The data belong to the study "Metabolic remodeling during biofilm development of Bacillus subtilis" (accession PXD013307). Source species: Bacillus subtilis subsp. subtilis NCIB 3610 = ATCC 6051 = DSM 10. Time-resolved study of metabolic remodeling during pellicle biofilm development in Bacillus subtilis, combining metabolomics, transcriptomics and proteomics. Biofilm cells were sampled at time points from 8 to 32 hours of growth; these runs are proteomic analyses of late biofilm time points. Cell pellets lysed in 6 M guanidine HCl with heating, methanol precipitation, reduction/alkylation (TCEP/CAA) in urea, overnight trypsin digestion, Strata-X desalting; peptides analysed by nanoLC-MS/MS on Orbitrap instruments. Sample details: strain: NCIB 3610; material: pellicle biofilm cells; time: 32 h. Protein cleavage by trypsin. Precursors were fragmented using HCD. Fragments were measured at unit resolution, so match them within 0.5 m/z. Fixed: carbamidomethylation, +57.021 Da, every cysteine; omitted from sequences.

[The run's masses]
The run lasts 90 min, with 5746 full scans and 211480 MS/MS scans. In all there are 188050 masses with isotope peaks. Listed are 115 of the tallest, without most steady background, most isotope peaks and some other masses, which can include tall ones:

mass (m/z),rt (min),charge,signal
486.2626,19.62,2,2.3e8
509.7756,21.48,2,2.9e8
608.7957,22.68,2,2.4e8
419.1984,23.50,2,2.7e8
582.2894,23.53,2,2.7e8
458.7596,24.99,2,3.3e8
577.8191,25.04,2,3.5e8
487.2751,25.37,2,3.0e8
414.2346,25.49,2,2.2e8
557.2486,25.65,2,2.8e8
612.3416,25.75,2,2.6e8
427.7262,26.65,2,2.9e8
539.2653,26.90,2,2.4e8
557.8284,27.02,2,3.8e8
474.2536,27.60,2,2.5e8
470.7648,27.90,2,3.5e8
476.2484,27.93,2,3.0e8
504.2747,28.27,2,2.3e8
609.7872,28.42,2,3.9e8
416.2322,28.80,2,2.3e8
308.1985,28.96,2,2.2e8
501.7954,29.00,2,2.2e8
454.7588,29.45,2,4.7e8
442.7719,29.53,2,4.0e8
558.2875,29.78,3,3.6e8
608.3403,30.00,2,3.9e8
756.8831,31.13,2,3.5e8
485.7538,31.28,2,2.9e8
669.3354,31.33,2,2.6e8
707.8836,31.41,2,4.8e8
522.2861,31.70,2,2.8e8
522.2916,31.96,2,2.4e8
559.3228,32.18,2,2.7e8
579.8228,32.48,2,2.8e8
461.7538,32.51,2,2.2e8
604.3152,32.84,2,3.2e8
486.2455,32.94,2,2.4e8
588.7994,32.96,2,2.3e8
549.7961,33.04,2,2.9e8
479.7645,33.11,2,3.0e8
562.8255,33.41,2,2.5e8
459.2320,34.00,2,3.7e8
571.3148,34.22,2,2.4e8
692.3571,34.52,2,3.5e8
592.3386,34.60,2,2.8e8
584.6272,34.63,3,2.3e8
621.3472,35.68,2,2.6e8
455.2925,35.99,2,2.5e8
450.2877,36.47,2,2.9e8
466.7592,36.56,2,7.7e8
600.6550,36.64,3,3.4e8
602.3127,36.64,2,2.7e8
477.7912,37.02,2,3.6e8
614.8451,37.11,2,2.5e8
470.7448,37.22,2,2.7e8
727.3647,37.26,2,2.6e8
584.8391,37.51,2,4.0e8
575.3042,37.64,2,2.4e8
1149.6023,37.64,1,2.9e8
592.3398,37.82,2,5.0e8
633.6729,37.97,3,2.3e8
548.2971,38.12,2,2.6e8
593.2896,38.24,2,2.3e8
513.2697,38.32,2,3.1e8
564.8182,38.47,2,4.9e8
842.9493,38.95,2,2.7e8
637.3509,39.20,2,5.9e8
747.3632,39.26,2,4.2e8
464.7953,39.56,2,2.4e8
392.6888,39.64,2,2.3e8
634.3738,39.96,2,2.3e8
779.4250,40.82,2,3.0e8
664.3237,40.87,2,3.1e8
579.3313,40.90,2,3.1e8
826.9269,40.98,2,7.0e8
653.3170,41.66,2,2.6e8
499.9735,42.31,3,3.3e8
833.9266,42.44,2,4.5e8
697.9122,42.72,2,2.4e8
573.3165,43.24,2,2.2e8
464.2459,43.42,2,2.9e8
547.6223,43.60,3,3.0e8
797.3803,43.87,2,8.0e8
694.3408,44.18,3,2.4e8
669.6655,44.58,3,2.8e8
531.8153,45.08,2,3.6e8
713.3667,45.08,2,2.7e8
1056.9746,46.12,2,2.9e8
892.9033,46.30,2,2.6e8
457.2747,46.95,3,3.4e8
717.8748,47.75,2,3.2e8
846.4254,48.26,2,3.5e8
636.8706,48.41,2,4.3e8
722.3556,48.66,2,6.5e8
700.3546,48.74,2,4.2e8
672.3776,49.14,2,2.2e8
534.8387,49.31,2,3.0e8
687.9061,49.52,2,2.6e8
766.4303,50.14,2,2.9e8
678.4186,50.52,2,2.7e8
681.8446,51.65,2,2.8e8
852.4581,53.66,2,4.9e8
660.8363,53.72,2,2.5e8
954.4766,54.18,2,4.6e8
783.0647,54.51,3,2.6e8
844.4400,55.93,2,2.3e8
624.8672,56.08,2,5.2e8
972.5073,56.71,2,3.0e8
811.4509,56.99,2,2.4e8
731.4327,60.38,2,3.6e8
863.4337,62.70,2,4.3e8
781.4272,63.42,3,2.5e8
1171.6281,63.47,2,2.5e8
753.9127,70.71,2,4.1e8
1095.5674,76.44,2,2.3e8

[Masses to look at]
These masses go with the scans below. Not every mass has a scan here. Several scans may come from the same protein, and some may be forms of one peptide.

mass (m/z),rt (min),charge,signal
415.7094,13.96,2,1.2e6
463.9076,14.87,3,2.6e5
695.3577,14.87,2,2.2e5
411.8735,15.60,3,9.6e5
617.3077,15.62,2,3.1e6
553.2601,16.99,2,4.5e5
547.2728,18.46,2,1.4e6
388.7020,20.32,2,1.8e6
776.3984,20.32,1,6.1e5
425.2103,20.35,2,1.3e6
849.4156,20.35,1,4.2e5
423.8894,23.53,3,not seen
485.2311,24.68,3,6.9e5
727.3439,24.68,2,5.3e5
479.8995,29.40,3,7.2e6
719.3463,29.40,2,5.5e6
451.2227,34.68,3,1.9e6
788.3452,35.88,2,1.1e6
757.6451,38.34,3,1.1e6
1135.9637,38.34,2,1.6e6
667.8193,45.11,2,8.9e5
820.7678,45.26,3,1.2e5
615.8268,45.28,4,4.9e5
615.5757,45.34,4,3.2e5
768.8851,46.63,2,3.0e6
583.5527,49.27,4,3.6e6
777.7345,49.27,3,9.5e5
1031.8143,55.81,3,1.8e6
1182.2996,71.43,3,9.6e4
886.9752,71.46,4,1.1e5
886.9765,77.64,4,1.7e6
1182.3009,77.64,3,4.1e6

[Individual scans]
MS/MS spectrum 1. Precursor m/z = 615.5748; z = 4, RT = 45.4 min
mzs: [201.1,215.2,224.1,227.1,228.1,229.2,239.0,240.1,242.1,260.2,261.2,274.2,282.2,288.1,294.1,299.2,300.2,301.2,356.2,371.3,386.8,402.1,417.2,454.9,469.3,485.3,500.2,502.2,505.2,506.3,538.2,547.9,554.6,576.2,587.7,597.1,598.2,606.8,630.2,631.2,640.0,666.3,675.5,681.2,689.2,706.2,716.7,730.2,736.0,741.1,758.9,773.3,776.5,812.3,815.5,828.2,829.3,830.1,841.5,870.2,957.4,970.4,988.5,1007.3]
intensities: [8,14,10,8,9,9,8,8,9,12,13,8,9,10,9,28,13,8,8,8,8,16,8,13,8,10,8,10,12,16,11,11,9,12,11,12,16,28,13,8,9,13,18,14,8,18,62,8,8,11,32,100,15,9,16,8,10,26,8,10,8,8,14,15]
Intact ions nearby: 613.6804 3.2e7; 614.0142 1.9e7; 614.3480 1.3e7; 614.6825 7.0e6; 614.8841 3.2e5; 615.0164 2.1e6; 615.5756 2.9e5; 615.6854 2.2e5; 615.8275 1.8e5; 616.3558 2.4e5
Best candidate: THLVSPAMAAMAAIHGHFVDVRK
Estimated probability: 99%
Source protein: 3-isopropylmalate dehydratase large subunit (leuC, P80858)
What each peak is: 402.1 = y3+, 957.4 = y8+, 547.9 = y9++, 640.0 = y11++, 675.5 = y12++, 741.1 = y13++, 776.5 = y14++, 812.3 = y15++, 239.0 = b2+, 538.2 = b5+, 706.2 = b7+, 454.9 = b9++, 500.2 = y4-NH3+

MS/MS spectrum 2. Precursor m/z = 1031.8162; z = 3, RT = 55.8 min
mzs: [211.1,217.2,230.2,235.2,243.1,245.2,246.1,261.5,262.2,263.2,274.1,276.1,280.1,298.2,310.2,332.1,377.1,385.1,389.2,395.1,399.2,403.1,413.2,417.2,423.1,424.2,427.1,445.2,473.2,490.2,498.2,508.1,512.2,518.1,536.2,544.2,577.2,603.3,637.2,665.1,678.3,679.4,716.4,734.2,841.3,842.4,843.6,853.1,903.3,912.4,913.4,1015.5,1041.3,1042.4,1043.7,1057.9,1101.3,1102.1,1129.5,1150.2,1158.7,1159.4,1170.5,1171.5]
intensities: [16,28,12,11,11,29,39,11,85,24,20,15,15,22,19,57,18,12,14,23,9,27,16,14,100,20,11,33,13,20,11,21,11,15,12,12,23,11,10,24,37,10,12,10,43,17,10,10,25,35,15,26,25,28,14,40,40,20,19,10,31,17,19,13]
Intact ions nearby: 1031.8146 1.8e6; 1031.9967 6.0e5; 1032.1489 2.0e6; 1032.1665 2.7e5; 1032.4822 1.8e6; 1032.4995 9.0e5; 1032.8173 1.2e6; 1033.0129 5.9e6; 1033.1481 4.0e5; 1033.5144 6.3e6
Best candidate: FDCIEIDSPLVTKEEFEEAYTSLDSR
Estimated probability: 99%
Source protein: Histidinol dehydrogenase (hisD, O34651)
What each peak is: 262.2 = y2+, 377.1 = y3+, 490.2 = y4+, 577.2 = y5+, 678.3 = y6+, 841.3 = y7+, 912.4 = y8+, 1041.3 = y9+, 1170.5 = y10+, 903.3 = y15++, 1057.9 = y18++, 1101.3 = y19++, 1158.7 = y20++, 423.1 = b3+, 536.2 = b4+, 665.1 = b5+, 473.2 = y4-NH3+, 518.1 = b4-H2O+, 395.1 = a3+, 245.2 = y2-NH3+ or b2-H2O+, 424.2 = b3+ 13C, 679.4 = y6+ 13C, 842.4 = y7+ 13C, 913.4 = y8+ 13C, 1171.5 = y10+ 13C

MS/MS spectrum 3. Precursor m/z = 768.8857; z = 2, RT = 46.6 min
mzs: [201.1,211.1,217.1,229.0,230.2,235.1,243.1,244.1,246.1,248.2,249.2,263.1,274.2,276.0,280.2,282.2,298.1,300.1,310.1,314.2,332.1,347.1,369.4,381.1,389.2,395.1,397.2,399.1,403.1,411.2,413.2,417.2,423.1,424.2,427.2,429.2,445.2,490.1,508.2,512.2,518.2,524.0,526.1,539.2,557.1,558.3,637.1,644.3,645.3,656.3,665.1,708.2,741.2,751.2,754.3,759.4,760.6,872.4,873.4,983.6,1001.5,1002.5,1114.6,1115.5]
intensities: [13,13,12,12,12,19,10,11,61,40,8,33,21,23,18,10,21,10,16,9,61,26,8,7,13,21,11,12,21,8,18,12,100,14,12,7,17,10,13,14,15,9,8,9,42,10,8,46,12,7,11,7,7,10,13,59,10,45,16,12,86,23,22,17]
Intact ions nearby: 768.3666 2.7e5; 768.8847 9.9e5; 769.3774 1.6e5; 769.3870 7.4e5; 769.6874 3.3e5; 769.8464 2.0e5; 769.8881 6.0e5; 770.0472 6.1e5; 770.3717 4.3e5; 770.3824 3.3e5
Best candidate: FDCIEIDSPLVTK
Estimated probability: 99%
Source protein: Histidinol dehydrogenase (hisD, O34651)
What each peak is: 248.2 = y2+, 347.1 = y3+, 557.1 = y5+, 644.3 = y6+, 759.4 = y7+, 872.4 = y8+, 1001.5 = y9+, 1114.6 = y10+, 263.1 = b2+, 423.1 = b3+, 665.1 = b5+, 741.2 = y7-H2O+, 518.2 = b4-H2O+, 235.1 = a2+, 395.1 = a3+, 508.2 = a4+, 637.1 = a5+, 424.2 = b3+ 13C, 645.3 = y6+ 13C, 873.4 = y8+ 13C, 1002.5 = y9+ 13C, 1115.5 = y10+ 13C

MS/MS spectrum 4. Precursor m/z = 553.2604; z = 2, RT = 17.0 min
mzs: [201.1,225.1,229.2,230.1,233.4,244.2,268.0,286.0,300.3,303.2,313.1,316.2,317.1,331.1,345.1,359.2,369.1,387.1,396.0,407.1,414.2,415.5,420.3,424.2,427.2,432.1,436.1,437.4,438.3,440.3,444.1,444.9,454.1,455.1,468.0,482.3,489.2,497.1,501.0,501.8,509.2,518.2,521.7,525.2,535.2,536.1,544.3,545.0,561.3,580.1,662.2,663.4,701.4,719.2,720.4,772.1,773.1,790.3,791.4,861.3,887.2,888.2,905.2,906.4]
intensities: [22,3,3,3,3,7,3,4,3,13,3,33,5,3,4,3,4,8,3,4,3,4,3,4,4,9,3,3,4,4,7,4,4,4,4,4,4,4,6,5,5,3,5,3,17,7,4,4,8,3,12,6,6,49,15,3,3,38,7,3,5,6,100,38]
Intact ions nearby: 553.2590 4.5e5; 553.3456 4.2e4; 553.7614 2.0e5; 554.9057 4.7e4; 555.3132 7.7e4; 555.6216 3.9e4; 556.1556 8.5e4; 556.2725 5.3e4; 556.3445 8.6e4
Best candidate: SIDAGTEEQR
Estimated probability: 99%
Source protein: Histidinol dehydrogenase (hisD, O34651)
What each peak is: 303.2 = y2+, 432.1 = y3+, 662.2 = y5+, 719.2 = y6+, 790.3 = y7+, 905.2 = y8+, 201.1 = b2+, 316.2 = b3+, 387.1 = b4+, 286.0 = y2-NH3+, 414.2 = y3-H2O+, 887.2 = y8-H2O+, 369.1 = b4-H2O+, 359.2 = a4+, 663.4 = y5+ 13C, 720.4 = y6+ 13C, 791.4 = y7+ 13C, 906.4 = y8+ 13C

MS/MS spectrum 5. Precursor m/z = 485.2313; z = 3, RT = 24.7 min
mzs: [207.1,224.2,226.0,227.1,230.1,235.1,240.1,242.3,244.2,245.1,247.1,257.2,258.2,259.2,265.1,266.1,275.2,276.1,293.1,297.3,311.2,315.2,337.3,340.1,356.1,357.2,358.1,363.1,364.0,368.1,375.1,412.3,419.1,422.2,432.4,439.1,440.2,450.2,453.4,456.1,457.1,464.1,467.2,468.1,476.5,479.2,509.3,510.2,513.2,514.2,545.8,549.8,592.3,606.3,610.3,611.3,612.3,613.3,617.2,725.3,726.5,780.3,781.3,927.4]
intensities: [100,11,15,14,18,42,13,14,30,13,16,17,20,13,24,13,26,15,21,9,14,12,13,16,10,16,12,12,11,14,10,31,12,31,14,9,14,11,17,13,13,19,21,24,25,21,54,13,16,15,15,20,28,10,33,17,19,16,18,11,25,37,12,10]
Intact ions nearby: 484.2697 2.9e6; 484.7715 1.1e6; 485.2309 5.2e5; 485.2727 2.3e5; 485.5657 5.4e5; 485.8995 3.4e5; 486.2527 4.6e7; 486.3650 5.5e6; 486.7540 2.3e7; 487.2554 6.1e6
Best candidate: AYEYM(+15.99)GLTPHQK
Estimated probability: 99%
Source protein: 3-isopropylmalate dehydratase large subunit (leuC, P80858)
What each peak is: 275.2 = y2+, 412.3 = y3+, 509.3 = y4+, 780.3 = y7+, 927.4 = y8+, 545.8 = y9++, 235.1 = b2+, 258.2 = y2-NH3+, 592.3 = y5-H2O+, 207.1 = a2+, 610.3 = y5+ or y10++, 510.2 = y4+ 13C, 781.3 = y7+ 13C

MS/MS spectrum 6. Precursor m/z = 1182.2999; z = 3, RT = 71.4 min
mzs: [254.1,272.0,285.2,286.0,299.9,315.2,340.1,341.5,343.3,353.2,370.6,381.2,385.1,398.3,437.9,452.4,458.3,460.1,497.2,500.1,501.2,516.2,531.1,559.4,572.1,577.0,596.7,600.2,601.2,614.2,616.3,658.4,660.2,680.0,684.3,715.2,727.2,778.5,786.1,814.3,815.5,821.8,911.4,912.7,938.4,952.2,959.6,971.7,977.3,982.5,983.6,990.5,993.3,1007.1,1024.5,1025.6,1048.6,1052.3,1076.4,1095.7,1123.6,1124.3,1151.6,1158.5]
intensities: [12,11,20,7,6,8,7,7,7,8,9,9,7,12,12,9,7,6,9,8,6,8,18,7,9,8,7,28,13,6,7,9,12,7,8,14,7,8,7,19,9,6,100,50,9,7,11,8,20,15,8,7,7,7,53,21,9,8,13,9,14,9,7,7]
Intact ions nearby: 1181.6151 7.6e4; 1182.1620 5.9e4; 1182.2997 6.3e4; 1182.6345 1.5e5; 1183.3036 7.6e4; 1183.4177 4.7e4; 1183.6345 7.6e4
Best candidate: VTALDSAGVYVPGGTAAYPSSVLMNVIPALVAGVER
Estimated probability: 90%
Source protein: Histidinol dehydrogenase (hisD, O34651)
What each peak is: 460.1 = y4+, 531.1 = y5+, 911.4 = y9+, 1024.5 = y10+, 1123.6 = y11+, 272.0 = b3+, 500.1 = b5+, 715.2 = b8+, 977.3 = b10+, 1076.4 = b11+, 254.1 = b3-H2O+, 814.3 = b9+ or y8+, 1025.6 = y10+ 13C

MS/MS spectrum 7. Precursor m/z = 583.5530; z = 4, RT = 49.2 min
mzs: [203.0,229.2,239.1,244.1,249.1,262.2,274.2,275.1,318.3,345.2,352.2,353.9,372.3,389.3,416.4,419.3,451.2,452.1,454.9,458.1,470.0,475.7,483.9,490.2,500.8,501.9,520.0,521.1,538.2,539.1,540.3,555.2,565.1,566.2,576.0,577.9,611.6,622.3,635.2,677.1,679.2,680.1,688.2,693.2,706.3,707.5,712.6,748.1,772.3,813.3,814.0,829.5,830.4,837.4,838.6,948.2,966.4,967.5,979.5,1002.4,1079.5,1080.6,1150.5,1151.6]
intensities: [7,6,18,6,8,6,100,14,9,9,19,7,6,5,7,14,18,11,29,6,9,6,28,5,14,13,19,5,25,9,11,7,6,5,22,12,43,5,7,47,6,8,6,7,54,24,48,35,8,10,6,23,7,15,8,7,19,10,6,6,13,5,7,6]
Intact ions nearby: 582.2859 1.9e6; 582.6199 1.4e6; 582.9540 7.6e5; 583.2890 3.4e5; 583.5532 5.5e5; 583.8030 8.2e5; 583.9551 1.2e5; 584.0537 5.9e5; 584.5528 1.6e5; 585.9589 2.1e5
Against scan 1, the neutral mass is about 128.09 Da lighter. The peaks in common include that scan's b2+, b5+, b7+ and b9++. Moved by the same mass, divided by the ion's charge: that scan's y3+ to 274.2 (y2+ here), y8+ to 829.5 (y7+ here), y9++ to 483.9 (y8++ here), y11++ to 576.0 (y10++ here), y12++ to 611.6 (y11++ here).
Best candidate: THLVSPAMAAMAAIHGHFVDVR
Estimated probability: 99%
Source protein: 3-isopropylmalate dehydratase large subunit (leuC, P80858)
What each peak is: 274.2 = y2+, 389.3 = y3+, 772.3 = y6+, 829.5 = y7+, 966.4 = y8+, 483.9 = y8++, 1079.5 = y9+, 540.3 = y9++, 1150.5 = y10+, 576.0 = y10++, 611.6 = y11++, 677.1 = y12++, 712.6 = y13++, 748.1 = y14++, 813.3 = y15++, 239.1 = b2+, 352.2 = b3+, 451.2 = b4+, 538.2 = b5+, 706.3 = b7+, 353.9 = b7++, 837.4 = b8+, 419.3 = b8++, 454.9 = b9++, 979.5 = b10+, 490.2 = b10++, 688.2 = b7-H2O+, 318.3 = b6++ or y5++, 539.1 = b5+ 13C, 707.5 = b7+ 13C, 830.4 = y7+ 13C, 967.5 = y8+ 13C, 1080.6 = y9+ 13C, 1151.6 = y10+ 13C

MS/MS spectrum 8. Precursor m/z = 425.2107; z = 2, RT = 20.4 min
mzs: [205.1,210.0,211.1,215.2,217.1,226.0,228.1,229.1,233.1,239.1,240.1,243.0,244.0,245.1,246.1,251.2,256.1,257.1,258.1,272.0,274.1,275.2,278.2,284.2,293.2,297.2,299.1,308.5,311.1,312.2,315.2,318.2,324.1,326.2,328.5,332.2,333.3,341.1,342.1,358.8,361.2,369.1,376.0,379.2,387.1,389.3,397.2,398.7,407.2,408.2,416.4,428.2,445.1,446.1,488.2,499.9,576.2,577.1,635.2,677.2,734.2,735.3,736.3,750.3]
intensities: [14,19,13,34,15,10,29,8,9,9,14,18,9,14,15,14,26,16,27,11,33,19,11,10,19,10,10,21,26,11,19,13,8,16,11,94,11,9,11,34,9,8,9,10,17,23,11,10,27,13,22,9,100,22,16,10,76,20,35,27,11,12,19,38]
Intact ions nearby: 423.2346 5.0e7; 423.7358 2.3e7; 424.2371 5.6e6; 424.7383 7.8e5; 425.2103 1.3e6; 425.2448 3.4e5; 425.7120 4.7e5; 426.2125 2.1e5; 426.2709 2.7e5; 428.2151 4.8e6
Best candidate: DGTMLGQK
Estimated probability: 99%
Source protein: Histidinol dehydrogenase (hisD, O34651)
What each peak is: 332.2 = y3+, 445.1 = y4+, 576.2 = y5+, 677.2 = y6+, 734.2 = y7+, 274.1 = b3+, 256.1 = b3-H2O+, 387.1 = b4-H2O+, 246.1 = a3+, 416.4 = precursor-H2O++, 446.1 = y4+ 13C, 577.1 = y5+ 13C

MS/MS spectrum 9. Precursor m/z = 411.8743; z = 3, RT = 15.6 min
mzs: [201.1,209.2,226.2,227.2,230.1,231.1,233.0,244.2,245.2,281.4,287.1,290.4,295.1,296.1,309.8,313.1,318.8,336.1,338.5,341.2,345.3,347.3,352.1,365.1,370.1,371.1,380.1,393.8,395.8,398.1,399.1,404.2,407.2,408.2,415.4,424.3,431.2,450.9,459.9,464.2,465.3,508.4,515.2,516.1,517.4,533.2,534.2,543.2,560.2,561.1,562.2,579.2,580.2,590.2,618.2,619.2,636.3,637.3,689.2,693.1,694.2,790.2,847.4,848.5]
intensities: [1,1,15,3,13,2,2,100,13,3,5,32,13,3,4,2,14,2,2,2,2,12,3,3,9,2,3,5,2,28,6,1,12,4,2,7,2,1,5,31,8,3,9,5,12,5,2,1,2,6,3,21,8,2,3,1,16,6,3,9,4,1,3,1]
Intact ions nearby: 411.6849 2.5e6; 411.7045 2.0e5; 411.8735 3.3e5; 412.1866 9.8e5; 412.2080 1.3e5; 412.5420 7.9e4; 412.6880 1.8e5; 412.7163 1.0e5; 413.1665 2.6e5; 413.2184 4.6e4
Best candidate: SIDAGTEEQRK
Estimated probability: 90%
Source protein: Histidinol dehydrogenase (hisD, O34651)
What each peak is: 560.2 = y4+, 689.2 = y5+, 395.8 = y6++, 847.4 = y7+, 424.3 = y7++, 459.9 = y8++, 517.4 = y9++, 848.5 = y7+ 13C

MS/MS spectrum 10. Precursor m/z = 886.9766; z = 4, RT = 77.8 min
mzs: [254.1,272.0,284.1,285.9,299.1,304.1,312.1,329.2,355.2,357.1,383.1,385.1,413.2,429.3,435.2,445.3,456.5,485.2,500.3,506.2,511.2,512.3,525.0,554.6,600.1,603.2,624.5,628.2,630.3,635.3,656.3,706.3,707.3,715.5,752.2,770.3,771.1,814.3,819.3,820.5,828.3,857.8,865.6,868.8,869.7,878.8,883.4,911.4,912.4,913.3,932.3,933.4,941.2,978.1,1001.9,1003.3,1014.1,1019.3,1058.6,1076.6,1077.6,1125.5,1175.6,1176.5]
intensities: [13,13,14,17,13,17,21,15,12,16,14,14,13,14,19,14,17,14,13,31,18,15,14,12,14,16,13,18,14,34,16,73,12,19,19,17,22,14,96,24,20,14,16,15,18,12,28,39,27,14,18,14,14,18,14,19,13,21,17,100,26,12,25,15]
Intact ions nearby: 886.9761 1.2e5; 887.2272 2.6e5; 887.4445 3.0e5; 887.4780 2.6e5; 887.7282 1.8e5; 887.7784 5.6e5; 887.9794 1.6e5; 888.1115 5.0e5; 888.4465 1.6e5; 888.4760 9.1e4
The same neutral mass as scan 6, in a different charge state, but 6 min later. Shared peaks include that scan's b3+, b5+, b8+, b11+ and y9+.
Best candidate: VTALDSAGVYVPGGTAAYPSSVLMNVIPALVAGVER
Estimated probability: 90%
Source protein: Histidinol dehydrogenase (hisD, O34651)
What each peak is: 304.1 = y2+, 630.3 = y6+, 911.4 = y9+, 456.5 = y9++, 272.0 = b3+, 500.3 = b5+, 715.5 = b8+, 1076.6 = b11+, 254.1 = b3-H2O+, 1058.6 = b11-H2O+, 385.1 = b4+ or y3-H2O+, 814.3 = b9+ or y8+, 912.4 = y9+ 13C, 1077.6 = b11+ 13C

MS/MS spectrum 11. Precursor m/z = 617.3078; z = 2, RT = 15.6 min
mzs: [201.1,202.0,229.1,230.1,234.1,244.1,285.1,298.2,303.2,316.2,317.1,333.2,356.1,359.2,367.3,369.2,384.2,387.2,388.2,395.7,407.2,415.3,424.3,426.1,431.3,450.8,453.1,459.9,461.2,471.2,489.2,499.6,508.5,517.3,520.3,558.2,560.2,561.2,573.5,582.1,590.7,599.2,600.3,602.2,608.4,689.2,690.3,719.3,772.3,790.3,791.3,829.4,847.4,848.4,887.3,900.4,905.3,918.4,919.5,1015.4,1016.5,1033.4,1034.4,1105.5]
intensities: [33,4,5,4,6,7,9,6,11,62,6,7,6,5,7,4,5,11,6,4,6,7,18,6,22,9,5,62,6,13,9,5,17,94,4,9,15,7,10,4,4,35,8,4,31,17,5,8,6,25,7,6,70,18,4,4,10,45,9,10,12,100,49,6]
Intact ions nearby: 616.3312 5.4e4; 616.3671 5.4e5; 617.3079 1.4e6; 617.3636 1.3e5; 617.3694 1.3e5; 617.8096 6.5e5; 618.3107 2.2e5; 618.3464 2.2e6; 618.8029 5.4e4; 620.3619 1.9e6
Same neutral mass as scan 9, in a different charge state and at about the same time. The peaks in common include scan 9's y4+, y5+, y6++, y7+, y7++, y8++ and y9++.
Best candidate: SIDAGTEEQRK
Estimated probability: 99%
Source protein: Histidinol dehydrogenase (hisD, O34651)
What each peak is: 303.2 = y2+, 431.3 = y3+, 560.2 = y4+, 689.2 = y5+, 790.3 = y6+, 395.7 = y6++, 847.4 = y7+, 424.3 = y7++, 918.4 = y8+, 459.9 = y8++, 1033.4 = y9+, 517.3 = y9++, 201.1 = b2+, 316.2 = b3+, 387.2 = b4+, 285.1 = y2-H2O+, 772.3 = y6-H2O+, 829.4 = y7-H2O+, 900.4 = y8-H2O+, 450.8 = y8-H2O++, 1015.4 = y9-H2O+, 1016.5 = y9-NH3+, 298.2 = b3-H2O+, 369.2 = b4-H2O+, 359.2 = a4+, 608.4 = precursor-H2O++, 561.2 = y4+ 13C, 690.3 = y5+ 13C, 791.3 = y6+ 13C, 848.4 = y7+ 13C, 919.5 = y8+ 13C, 1034.4 = y9+ 13C

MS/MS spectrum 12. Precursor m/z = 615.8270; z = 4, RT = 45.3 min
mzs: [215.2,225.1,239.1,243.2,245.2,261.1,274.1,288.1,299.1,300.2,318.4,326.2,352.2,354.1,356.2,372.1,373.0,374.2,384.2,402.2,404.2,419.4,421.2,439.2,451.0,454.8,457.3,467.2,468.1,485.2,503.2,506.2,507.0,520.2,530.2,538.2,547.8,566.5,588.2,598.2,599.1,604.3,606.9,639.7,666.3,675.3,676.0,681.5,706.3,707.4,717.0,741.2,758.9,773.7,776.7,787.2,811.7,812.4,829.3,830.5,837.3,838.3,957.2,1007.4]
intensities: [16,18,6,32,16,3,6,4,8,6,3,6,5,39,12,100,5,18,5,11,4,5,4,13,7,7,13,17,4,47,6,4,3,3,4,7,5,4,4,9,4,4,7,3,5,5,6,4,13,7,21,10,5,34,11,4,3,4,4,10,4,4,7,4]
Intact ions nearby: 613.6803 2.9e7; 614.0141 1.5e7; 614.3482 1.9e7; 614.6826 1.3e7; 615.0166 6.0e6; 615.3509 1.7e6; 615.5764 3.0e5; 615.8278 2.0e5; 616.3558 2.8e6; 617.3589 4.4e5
Best candidate: THLVSPAMAAMAAIHGHFVDVRK picked at isotope +1
Estimated probability: 99%
Source protein: 3-isopropylmalate dehydratase large subunit (leuC, P80858)
What each peak is: 402.2 = y3+, 639.7 = y11++, 776.7 = y14++, 239.1 = b2+, 352.2 = b3+, 538.2 = b5+, 706.3 = b7+, 354.1 = b7++, 837.3 = b8+, 384.2 = y3-H2O+, 598.2 = y5-H2O+, 520.2 = b5-H2O+, 741.2 = y13++ or y21+++, 599.1 = y5-H2O+ 13C, 707.4 = b7+ 13C

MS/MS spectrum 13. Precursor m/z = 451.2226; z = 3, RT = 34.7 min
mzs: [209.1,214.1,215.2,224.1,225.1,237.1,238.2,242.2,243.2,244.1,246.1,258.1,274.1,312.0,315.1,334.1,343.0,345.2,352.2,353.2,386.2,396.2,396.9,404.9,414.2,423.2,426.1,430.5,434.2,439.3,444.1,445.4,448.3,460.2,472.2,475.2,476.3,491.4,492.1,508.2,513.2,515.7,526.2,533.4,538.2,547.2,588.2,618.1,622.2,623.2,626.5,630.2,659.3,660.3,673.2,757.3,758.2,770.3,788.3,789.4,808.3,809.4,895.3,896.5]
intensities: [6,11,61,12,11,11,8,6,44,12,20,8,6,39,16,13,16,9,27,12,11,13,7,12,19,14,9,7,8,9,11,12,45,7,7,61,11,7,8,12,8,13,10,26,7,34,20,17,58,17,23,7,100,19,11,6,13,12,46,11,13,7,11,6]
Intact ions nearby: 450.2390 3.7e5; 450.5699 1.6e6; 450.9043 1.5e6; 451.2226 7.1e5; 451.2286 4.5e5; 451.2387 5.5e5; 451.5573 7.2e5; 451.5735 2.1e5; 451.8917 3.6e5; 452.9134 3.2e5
Best candidate: QLQSSWFYHR
Estimated probability: 99%
Source protein: Histidinol dehydrogenase (hisD, O34651)
What each peak is: 312.0 = y2+, 475.2 = y3+, 622.2 = y4+, 808.3 = y5+, 404.9 = y5++, 895.3 = y6+, 448.3 = y6++, 242.2 = b2+, 224.1 = b2-H2O+, 352.2 = b3-H2O+, 214.1 = a2+, 445.4 = precursor-H2O+++, 476.3 = y3+ 13C, 623.2 = y4+ 13C, 809.4 = y5+ 13C, 896.5 = y6+ 13C

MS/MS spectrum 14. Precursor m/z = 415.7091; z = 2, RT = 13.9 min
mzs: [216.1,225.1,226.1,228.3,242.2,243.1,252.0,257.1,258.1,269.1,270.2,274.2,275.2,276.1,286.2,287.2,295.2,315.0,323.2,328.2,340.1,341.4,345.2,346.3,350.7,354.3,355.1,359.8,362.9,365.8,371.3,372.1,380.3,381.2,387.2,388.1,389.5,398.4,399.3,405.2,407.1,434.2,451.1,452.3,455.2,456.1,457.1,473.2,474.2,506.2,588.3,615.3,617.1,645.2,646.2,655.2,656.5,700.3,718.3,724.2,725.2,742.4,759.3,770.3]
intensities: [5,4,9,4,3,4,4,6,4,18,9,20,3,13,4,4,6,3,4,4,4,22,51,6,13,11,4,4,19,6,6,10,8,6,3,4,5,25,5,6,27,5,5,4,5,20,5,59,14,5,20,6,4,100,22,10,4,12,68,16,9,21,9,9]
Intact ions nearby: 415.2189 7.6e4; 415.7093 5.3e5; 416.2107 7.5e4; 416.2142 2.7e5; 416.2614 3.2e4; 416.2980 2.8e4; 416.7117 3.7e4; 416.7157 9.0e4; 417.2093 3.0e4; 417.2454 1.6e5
Best candidate: ANGDQAVR
Estimated probability: 99%
Source protein: Histidinol dehydrogenase (hisD, O34651)
What each peak is: 274.2 = y2+, 345.2 = y3+, 473.2 = y4+, 588.3 = y5+, 645.2 = y6+, 759.3 = y7+, 243.1 = b3+, 257.1 = y2-NH3+, 328.2 = y3-NH3+, 456.1 = y4-NH3+, 742.4 = y7-NH3+, 225.1 = b3-H2O+, 226.1 = b3-NH3+, 340.1 = b4-H2O+, 457.1 = y4-NH3+ 13C, 474.2 = y4+ 13C, 646.2 = y6+ 13C

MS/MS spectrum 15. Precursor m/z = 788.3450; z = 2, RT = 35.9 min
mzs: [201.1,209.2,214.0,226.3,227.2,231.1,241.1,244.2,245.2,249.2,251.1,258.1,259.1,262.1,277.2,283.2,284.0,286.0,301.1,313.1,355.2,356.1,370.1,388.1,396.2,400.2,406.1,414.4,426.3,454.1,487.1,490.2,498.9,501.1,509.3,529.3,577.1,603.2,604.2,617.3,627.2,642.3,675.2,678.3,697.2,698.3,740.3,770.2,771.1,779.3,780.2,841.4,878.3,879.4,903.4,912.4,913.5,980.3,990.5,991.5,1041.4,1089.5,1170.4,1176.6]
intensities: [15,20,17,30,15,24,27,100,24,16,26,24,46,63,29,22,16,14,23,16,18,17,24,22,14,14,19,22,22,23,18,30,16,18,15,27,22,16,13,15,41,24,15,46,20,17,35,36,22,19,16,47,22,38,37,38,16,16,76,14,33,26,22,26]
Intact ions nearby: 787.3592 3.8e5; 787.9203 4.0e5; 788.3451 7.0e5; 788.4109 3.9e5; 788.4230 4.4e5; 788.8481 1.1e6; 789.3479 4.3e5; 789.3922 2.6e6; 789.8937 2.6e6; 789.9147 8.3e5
Relative to scan 2, this peptide measures about 1517.75 Da lighter. Recurring here: that scan's y2+, y4+, y5+, y6+, y7+, y8+, y9+ and y10+.
Best candidate: EEFEEAYTSLDSR
Estimated probability: 99%
Source protein: Histidinol dehydrogenase (hisD, O34651)
What each peak is: 262.1 = y2+, 490.2 = y4+, 577.1 = y5+, 678.3 = y6+, 841.4 = y7+, 912.4 = y8+, 1041.4 = y9+, 1170.4 = y10+, 259.1 = b2+, 406.1 = b3+, 241.1 = b2-H2O+, 388.1 = b3-H2O+, 231.1 = a2+, 779.3 = precursor-H2O++, 913.5 = y8+ 13C

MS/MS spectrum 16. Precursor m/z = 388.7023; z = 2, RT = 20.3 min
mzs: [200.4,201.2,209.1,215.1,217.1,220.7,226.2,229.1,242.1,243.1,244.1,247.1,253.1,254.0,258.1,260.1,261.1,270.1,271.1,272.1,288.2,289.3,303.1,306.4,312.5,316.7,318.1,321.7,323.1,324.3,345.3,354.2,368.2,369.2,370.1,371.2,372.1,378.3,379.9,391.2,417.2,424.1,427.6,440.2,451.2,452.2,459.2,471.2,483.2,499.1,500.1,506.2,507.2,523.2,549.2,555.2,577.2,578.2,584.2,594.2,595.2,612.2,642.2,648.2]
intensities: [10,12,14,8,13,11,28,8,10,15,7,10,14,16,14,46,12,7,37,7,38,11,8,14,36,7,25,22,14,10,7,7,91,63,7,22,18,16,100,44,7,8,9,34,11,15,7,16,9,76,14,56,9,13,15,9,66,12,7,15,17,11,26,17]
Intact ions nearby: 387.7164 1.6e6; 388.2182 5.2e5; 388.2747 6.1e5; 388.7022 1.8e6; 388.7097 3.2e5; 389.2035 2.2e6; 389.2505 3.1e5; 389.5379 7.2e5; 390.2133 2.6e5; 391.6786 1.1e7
Best candidate: QAADMIK
Estimated probability: 98%
Source protein: 3-isopropylmalate dehydratase large subunit (leuC, P80858)
What each peak is: 260.1 = y2+, 391.2 = y3+, 506.2 = y4+, 577.2 = y5+, 648.2 = y6+, 271.1 = b3+, 242.1 = y2-H2O+, 253.1 = b3-H2O+, 254.0 = b3-NH3+, 499.1 = b5-H2O+, 612.2 = b6-H2O+, 243.1 = a3+ or y2-NH3+, 379.9 = precursor-H2O++, 507.2 = y4+ 13C, 578.2 = y5+ 13C

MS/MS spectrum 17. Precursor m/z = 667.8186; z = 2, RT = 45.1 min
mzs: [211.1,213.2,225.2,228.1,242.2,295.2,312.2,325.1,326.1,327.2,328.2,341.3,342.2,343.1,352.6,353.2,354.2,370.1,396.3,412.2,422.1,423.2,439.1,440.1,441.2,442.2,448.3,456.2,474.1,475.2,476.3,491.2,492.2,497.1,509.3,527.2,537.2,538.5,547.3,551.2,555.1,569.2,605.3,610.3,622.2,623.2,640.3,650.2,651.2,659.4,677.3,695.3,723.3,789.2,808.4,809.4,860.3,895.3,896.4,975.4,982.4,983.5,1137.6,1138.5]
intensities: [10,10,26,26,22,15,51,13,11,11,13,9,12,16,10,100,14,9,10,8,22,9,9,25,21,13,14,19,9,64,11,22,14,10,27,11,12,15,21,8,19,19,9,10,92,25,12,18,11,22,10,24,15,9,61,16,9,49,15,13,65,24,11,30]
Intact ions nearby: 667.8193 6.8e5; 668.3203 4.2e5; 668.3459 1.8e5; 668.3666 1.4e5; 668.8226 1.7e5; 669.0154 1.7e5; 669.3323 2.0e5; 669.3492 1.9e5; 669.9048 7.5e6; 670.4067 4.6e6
Compared with scan 13, the neutral mass is about 17.02 Da lighter. The peaks in common include that scan's y2+, y3+, y4+, y5+, y6+ and y6++. Moved by the same mass: that scan's b2+ to 225.2.
Best candidate: (-17.03)-QLQSSWFYHR
Estimated probability: 99%
Source protein: Histidinol dehydrogenase (hisD, O34651)
What each peak is: 312.2 = y2+, 475.2 = y3+, 622.2 = y4+, 808.4 = y5+, 895.3 = y6+, 448.3 = y6++, 982.4 = y7+, 225.2 = b2+, 353.2 = b3+, 440.1 = b4+, 527.2 = b5+, 860.3 = b7+, 295.2 = y2-NH3+, 605.3 = y4-NH3+, 422.1 = b4-H2O+, 509.3 = b5-H2O+, 695.3 = b6-H2O+, 325.1 = a3+, 412.2 = a4+, 354.2 = b3+ 13C, 476.3 = y3+ 13C, 623.2 = y4+ 13C, 809.4 = y5+ 13C, 896.4 = y6+ 13C, 983.5 = y7+ 13C

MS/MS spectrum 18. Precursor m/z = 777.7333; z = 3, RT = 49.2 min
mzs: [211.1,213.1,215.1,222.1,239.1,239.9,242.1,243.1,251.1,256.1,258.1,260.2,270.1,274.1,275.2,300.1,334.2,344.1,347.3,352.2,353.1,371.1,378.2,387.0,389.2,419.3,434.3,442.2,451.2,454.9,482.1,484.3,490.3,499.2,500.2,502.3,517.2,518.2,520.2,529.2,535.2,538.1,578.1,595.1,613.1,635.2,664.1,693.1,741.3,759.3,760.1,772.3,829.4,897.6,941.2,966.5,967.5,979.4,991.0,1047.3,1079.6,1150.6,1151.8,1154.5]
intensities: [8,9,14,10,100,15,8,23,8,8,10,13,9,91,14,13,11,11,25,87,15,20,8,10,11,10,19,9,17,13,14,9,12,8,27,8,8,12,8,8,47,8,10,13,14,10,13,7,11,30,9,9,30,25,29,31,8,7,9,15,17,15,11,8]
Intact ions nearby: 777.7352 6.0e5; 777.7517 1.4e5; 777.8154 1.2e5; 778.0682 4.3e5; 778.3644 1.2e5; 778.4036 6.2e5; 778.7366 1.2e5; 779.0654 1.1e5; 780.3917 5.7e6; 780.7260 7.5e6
Same neutral mass as scan 7, in a different charge state and at about the same time. Recurring here: that scan's b10++, y2+, y3+, y6+, y7+, y8+, y9+ and y10+.
Best candidate: THLVSPAMAAMAAIHGHFVDVR
Estimated probability: 99%
Source protein: 3-isopropylmalate dehydratase large subunit (leuC, P80858)
What each peak is: 274.1 = y2+, 389.2 = y3+, 772.3 = y6+, 829.4 = y7+, 966.5 = y8+, 1079.6 = y9+, 1150.6 = y10+, 499.2 = y14+++, 897.6 = y17++, 941.2 = y18++, 1047.3 = y20++, 239.1 = b2+, 352.2 = b3+, 451.2 = b4+, 419.3 = b8++, 454.9 = b9++, 979.4 = b10+, 490.3 = b10++, 256.1 = y2-H2O+, 334.2 = b3-H2O+, 520.2 = b5-H2O+, 211.1 = a2+, 635.2 = y5+ or b6+, 353.1 = b3+ 13C, 967.5 = y8+ 13C, 1151.8 = y10+ 13C

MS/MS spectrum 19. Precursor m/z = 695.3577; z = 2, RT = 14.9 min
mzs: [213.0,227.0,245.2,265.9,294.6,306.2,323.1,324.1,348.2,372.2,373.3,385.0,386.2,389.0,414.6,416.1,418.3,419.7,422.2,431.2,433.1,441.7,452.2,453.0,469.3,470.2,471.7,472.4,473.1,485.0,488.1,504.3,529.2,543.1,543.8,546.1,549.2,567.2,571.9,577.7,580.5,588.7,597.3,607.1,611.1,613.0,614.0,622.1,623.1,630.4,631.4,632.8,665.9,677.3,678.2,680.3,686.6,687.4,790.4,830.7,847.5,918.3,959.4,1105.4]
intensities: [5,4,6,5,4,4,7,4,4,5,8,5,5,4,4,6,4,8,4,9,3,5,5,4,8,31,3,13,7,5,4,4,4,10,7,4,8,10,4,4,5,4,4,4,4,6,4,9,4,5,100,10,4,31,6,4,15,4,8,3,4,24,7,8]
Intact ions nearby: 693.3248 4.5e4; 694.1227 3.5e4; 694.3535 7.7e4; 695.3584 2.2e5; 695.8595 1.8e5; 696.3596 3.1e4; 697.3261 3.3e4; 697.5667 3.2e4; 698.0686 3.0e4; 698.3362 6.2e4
Against scan 11, the neutral mass is about 156.10 Da heavier. Shared peaks include scan 11's y3+, y6+ and y8+. Moved by the same mass: scan 11's b3+ to 472.4 (b4+ here), b4+ to 543.1 (b5+ here).
Best candidate: RSIDAGTEEQRK
Estimated probability: 98%
Source protein: Histidinol dehydrogenase (hisD, O34651)
What each peak is: 431.2 = y3+, 790.4 = y6+, 918.3 = y8+, 472.4 = b4+, 543.1 = b5+, 959.4 = b9+, 227.0 = b2-NH3+, 686.6 = precursor-H2O++

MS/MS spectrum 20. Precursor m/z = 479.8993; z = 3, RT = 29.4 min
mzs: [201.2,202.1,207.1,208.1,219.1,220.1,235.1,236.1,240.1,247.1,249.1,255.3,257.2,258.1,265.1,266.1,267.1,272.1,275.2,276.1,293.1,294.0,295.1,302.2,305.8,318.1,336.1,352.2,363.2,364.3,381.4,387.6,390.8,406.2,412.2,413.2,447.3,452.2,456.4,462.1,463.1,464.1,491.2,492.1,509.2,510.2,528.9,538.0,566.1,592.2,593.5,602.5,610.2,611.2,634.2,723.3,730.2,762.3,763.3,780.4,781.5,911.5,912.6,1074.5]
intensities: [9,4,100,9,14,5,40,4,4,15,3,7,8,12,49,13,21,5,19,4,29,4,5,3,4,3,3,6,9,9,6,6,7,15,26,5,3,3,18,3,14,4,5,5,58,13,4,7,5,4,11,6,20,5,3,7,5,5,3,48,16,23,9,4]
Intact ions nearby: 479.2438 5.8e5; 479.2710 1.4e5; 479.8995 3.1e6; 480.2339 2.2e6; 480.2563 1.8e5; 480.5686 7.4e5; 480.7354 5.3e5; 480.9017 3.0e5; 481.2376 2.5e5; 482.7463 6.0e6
Compared with scan 5, this peptide measures about 16.00 Da lighter. Shared peaks include scan 5's b2+, y2+, y3+, y4+ and y7+. Shifted by that mass, divided by the ion's charge: that scan's y8+ to 911.5, y9++ to 538.0.
Best candidate: AYEYMGLTPHQK
Estimated probability: 99%
Source protein: 3-isopropylmalate dehydratase large subunit (leuC, P80858)
What each peak is: 275.2 = y2+, 412.2 = y3+, 509.2 = y4+, 610.2 = y5+, 723.3 = y6+, 780.4 = y7+, 390.8 = y7++, 911.5 = y8+, 1074.5 = y9+, 538.0 = y9++, 602.5 = y10++, 235.1 = b2+, 257.2 = y2-H2O+, 258.1 = y2-NH3+, 447.3 = y8-H2O++, 593.5 = y10-H2O++, 207.1 = a2+, 336.1 = a3+, 406.2 = b7-H2O++ or b7-NH3++, 413.2 = y3+ 13C, 510.2 = y4+ 13C, 611.2 = y5+ 13C, 781.5 = y7+ 13C, 912.6 = y8+ 13C

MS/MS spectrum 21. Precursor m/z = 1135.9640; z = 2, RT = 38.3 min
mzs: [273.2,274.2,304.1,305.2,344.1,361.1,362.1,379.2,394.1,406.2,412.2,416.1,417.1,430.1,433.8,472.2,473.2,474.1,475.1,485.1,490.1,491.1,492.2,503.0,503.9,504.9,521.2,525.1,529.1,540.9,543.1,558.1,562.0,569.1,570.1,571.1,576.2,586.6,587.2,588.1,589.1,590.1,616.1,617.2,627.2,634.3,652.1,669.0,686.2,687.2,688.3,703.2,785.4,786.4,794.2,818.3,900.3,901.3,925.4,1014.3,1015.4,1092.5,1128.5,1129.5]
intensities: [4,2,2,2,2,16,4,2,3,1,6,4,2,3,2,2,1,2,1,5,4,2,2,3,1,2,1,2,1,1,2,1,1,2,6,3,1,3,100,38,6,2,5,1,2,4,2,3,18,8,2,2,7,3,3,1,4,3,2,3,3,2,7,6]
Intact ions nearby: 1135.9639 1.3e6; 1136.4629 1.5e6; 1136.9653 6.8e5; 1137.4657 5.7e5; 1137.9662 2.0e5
Best candidate: ESGCSMCLSMNNDVVPEGER
Estimated probability: 99%
Source protein: 3-isopropylmalate dehydratase large subunit (leuC, P80858)
What each peak is: 361.1 = y3+, 490.1 = y4+, 587.2 = y5+, 686.2 = y6+, 785.4 = y7+, 900.3 = y8+, 1014.3 = y9+, 1128.5 = y10+, 416.1 = b4-H2O+, 503.0 = b5-H2O+, 794.2 = b7-H2O+, 362.1 = y3+ 13C, 491.1 = y4+ 13C, 588.1 = y5+ 13C, 687.2 = y6+ 13C, 786.4 = y7+ 13C

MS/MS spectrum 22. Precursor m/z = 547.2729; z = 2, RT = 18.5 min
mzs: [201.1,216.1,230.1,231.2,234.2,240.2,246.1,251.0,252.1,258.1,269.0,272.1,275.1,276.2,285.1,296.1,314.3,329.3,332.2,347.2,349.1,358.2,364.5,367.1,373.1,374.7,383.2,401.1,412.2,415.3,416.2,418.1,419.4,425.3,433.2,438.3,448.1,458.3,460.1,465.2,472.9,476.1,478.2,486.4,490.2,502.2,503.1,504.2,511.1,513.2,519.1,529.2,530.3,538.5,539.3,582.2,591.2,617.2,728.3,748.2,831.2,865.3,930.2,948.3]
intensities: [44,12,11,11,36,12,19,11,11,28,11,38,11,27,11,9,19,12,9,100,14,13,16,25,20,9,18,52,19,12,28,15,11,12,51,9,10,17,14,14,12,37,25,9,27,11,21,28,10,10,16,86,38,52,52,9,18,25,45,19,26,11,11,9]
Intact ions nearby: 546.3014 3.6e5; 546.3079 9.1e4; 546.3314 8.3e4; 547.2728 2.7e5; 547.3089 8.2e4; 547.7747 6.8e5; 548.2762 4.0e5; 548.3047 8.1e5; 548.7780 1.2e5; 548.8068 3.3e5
Best candidate: unassigned

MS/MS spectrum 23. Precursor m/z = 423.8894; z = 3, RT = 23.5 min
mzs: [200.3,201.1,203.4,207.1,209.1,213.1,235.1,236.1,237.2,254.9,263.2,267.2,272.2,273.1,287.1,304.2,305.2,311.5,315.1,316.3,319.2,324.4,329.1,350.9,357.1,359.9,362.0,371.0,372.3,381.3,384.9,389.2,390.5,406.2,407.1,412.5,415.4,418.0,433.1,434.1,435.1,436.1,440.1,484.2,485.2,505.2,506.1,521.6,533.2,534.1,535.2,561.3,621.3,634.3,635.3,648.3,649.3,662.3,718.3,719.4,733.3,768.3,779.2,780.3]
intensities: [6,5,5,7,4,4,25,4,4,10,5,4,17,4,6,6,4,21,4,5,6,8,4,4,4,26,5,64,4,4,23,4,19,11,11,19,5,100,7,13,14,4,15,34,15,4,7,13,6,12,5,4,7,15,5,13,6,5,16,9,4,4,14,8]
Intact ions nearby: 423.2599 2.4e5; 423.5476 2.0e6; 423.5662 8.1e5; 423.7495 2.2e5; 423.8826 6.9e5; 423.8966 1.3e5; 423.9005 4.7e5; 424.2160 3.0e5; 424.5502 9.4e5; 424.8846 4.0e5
Best candidate: none found

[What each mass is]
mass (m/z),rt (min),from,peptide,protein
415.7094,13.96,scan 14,ANGDQAVR,hisD
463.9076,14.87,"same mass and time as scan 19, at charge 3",RSIDAGTEEQRK,hisD
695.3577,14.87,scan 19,RSIDAGTEEQRK,hisD
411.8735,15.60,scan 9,SIDAGTEEQRK,hisD
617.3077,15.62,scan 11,SIDAGTEEQRK,hisD
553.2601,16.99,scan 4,SIDAGTEEQR,hisD
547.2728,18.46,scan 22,not assigned,-
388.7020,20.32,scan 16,QAADMIK,leuC
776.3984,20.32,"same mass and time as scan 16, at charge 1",QAADMIK,leuC
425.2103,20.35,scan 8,DGTMLGQK,hisD
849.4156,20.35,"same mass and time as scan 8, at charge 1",DGTMLGQK,hisD
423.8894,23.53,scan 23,not assigned,-
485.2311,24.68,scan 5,AYEYM(+15.99)GLTPHQK,leuC
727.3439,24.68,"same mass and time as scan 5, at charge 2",AYEYM(+15.99)GLTPHQK,leuC
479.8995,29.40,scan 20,AYEYMGLTPHQK,leuC
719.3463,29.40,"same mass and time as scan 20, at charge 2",AYEYMGLTPHQK,leuC
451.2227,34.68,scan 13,QLQSSWFYHR,hisD
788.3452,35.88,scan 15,EEFEEAYTSLDSR,hisD
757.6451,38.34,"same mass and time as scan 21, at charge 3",ESGCSMCLSMNNDVVPEGER,leuC
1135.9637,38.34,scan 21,ESGCSMCLSMNNDVVPEGER,leuC
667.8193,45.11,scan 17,(-17.03)-QLQSSWFYHR,hisD
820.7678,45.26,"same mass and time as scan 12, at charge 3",THLVSPAMAAMAAIHGHFVDVRK picked at isotope +1,leuC
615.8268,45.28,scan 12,THLVSPAMAAMAAIHGHFVDVRK picked at isotope +1,leuC
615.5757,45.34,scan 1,THLVSPAMAAMAAIHGHFVDVRK,leuC
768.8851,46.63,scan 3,FDCIEIDSPLVTK,hisD
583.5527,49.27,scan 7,THLVSPAMAAMAAIHGHFVDVR,leuC
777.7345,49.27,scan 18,THLVSPAMAAMAAIHGHFVDVR,leuC
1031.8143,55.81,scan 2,FDCIEIDSPLVTKEEFEEAYTSLDSR,hisD
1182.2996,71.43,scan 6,VTALDSAGVYVPGGTAAYPSSVLMNVIPALVAGVER,hisD
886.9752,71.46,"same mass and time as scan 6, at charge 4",VTALDSAGVYVPGGTAAYPSSVLMNVIPALVAGVER,hisD
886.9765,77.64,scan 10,VTALDSAGVYVPGGTAAYPSSVLMNVIPALVAGVER,hisD
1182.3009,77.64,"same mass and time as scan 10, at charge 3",VTALDSAGVYVPGGTAAYPSSVLMNVIPALVAGVER,hisD

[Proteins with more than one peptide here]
- Scans 1, 5, 7, 12, 16, 18, 20 and 21: 5 peptides of 3-isopropylmalate dehydratase large subunit (leuC, P80858). These scans cover residues 322-333, 357-363, 404-423 and 442-464 of its 472 residues.
- Scans 2, 3, 4, 6, 8, 9, 10, 11, 13, 14, 15, 17 and 19: 10 peptides of Histidinol dehydrogenase (hisD, O34651). These scans cover residues 16-27, 38-45, 51-76, 95-104 and 106-149 of its 427 residues.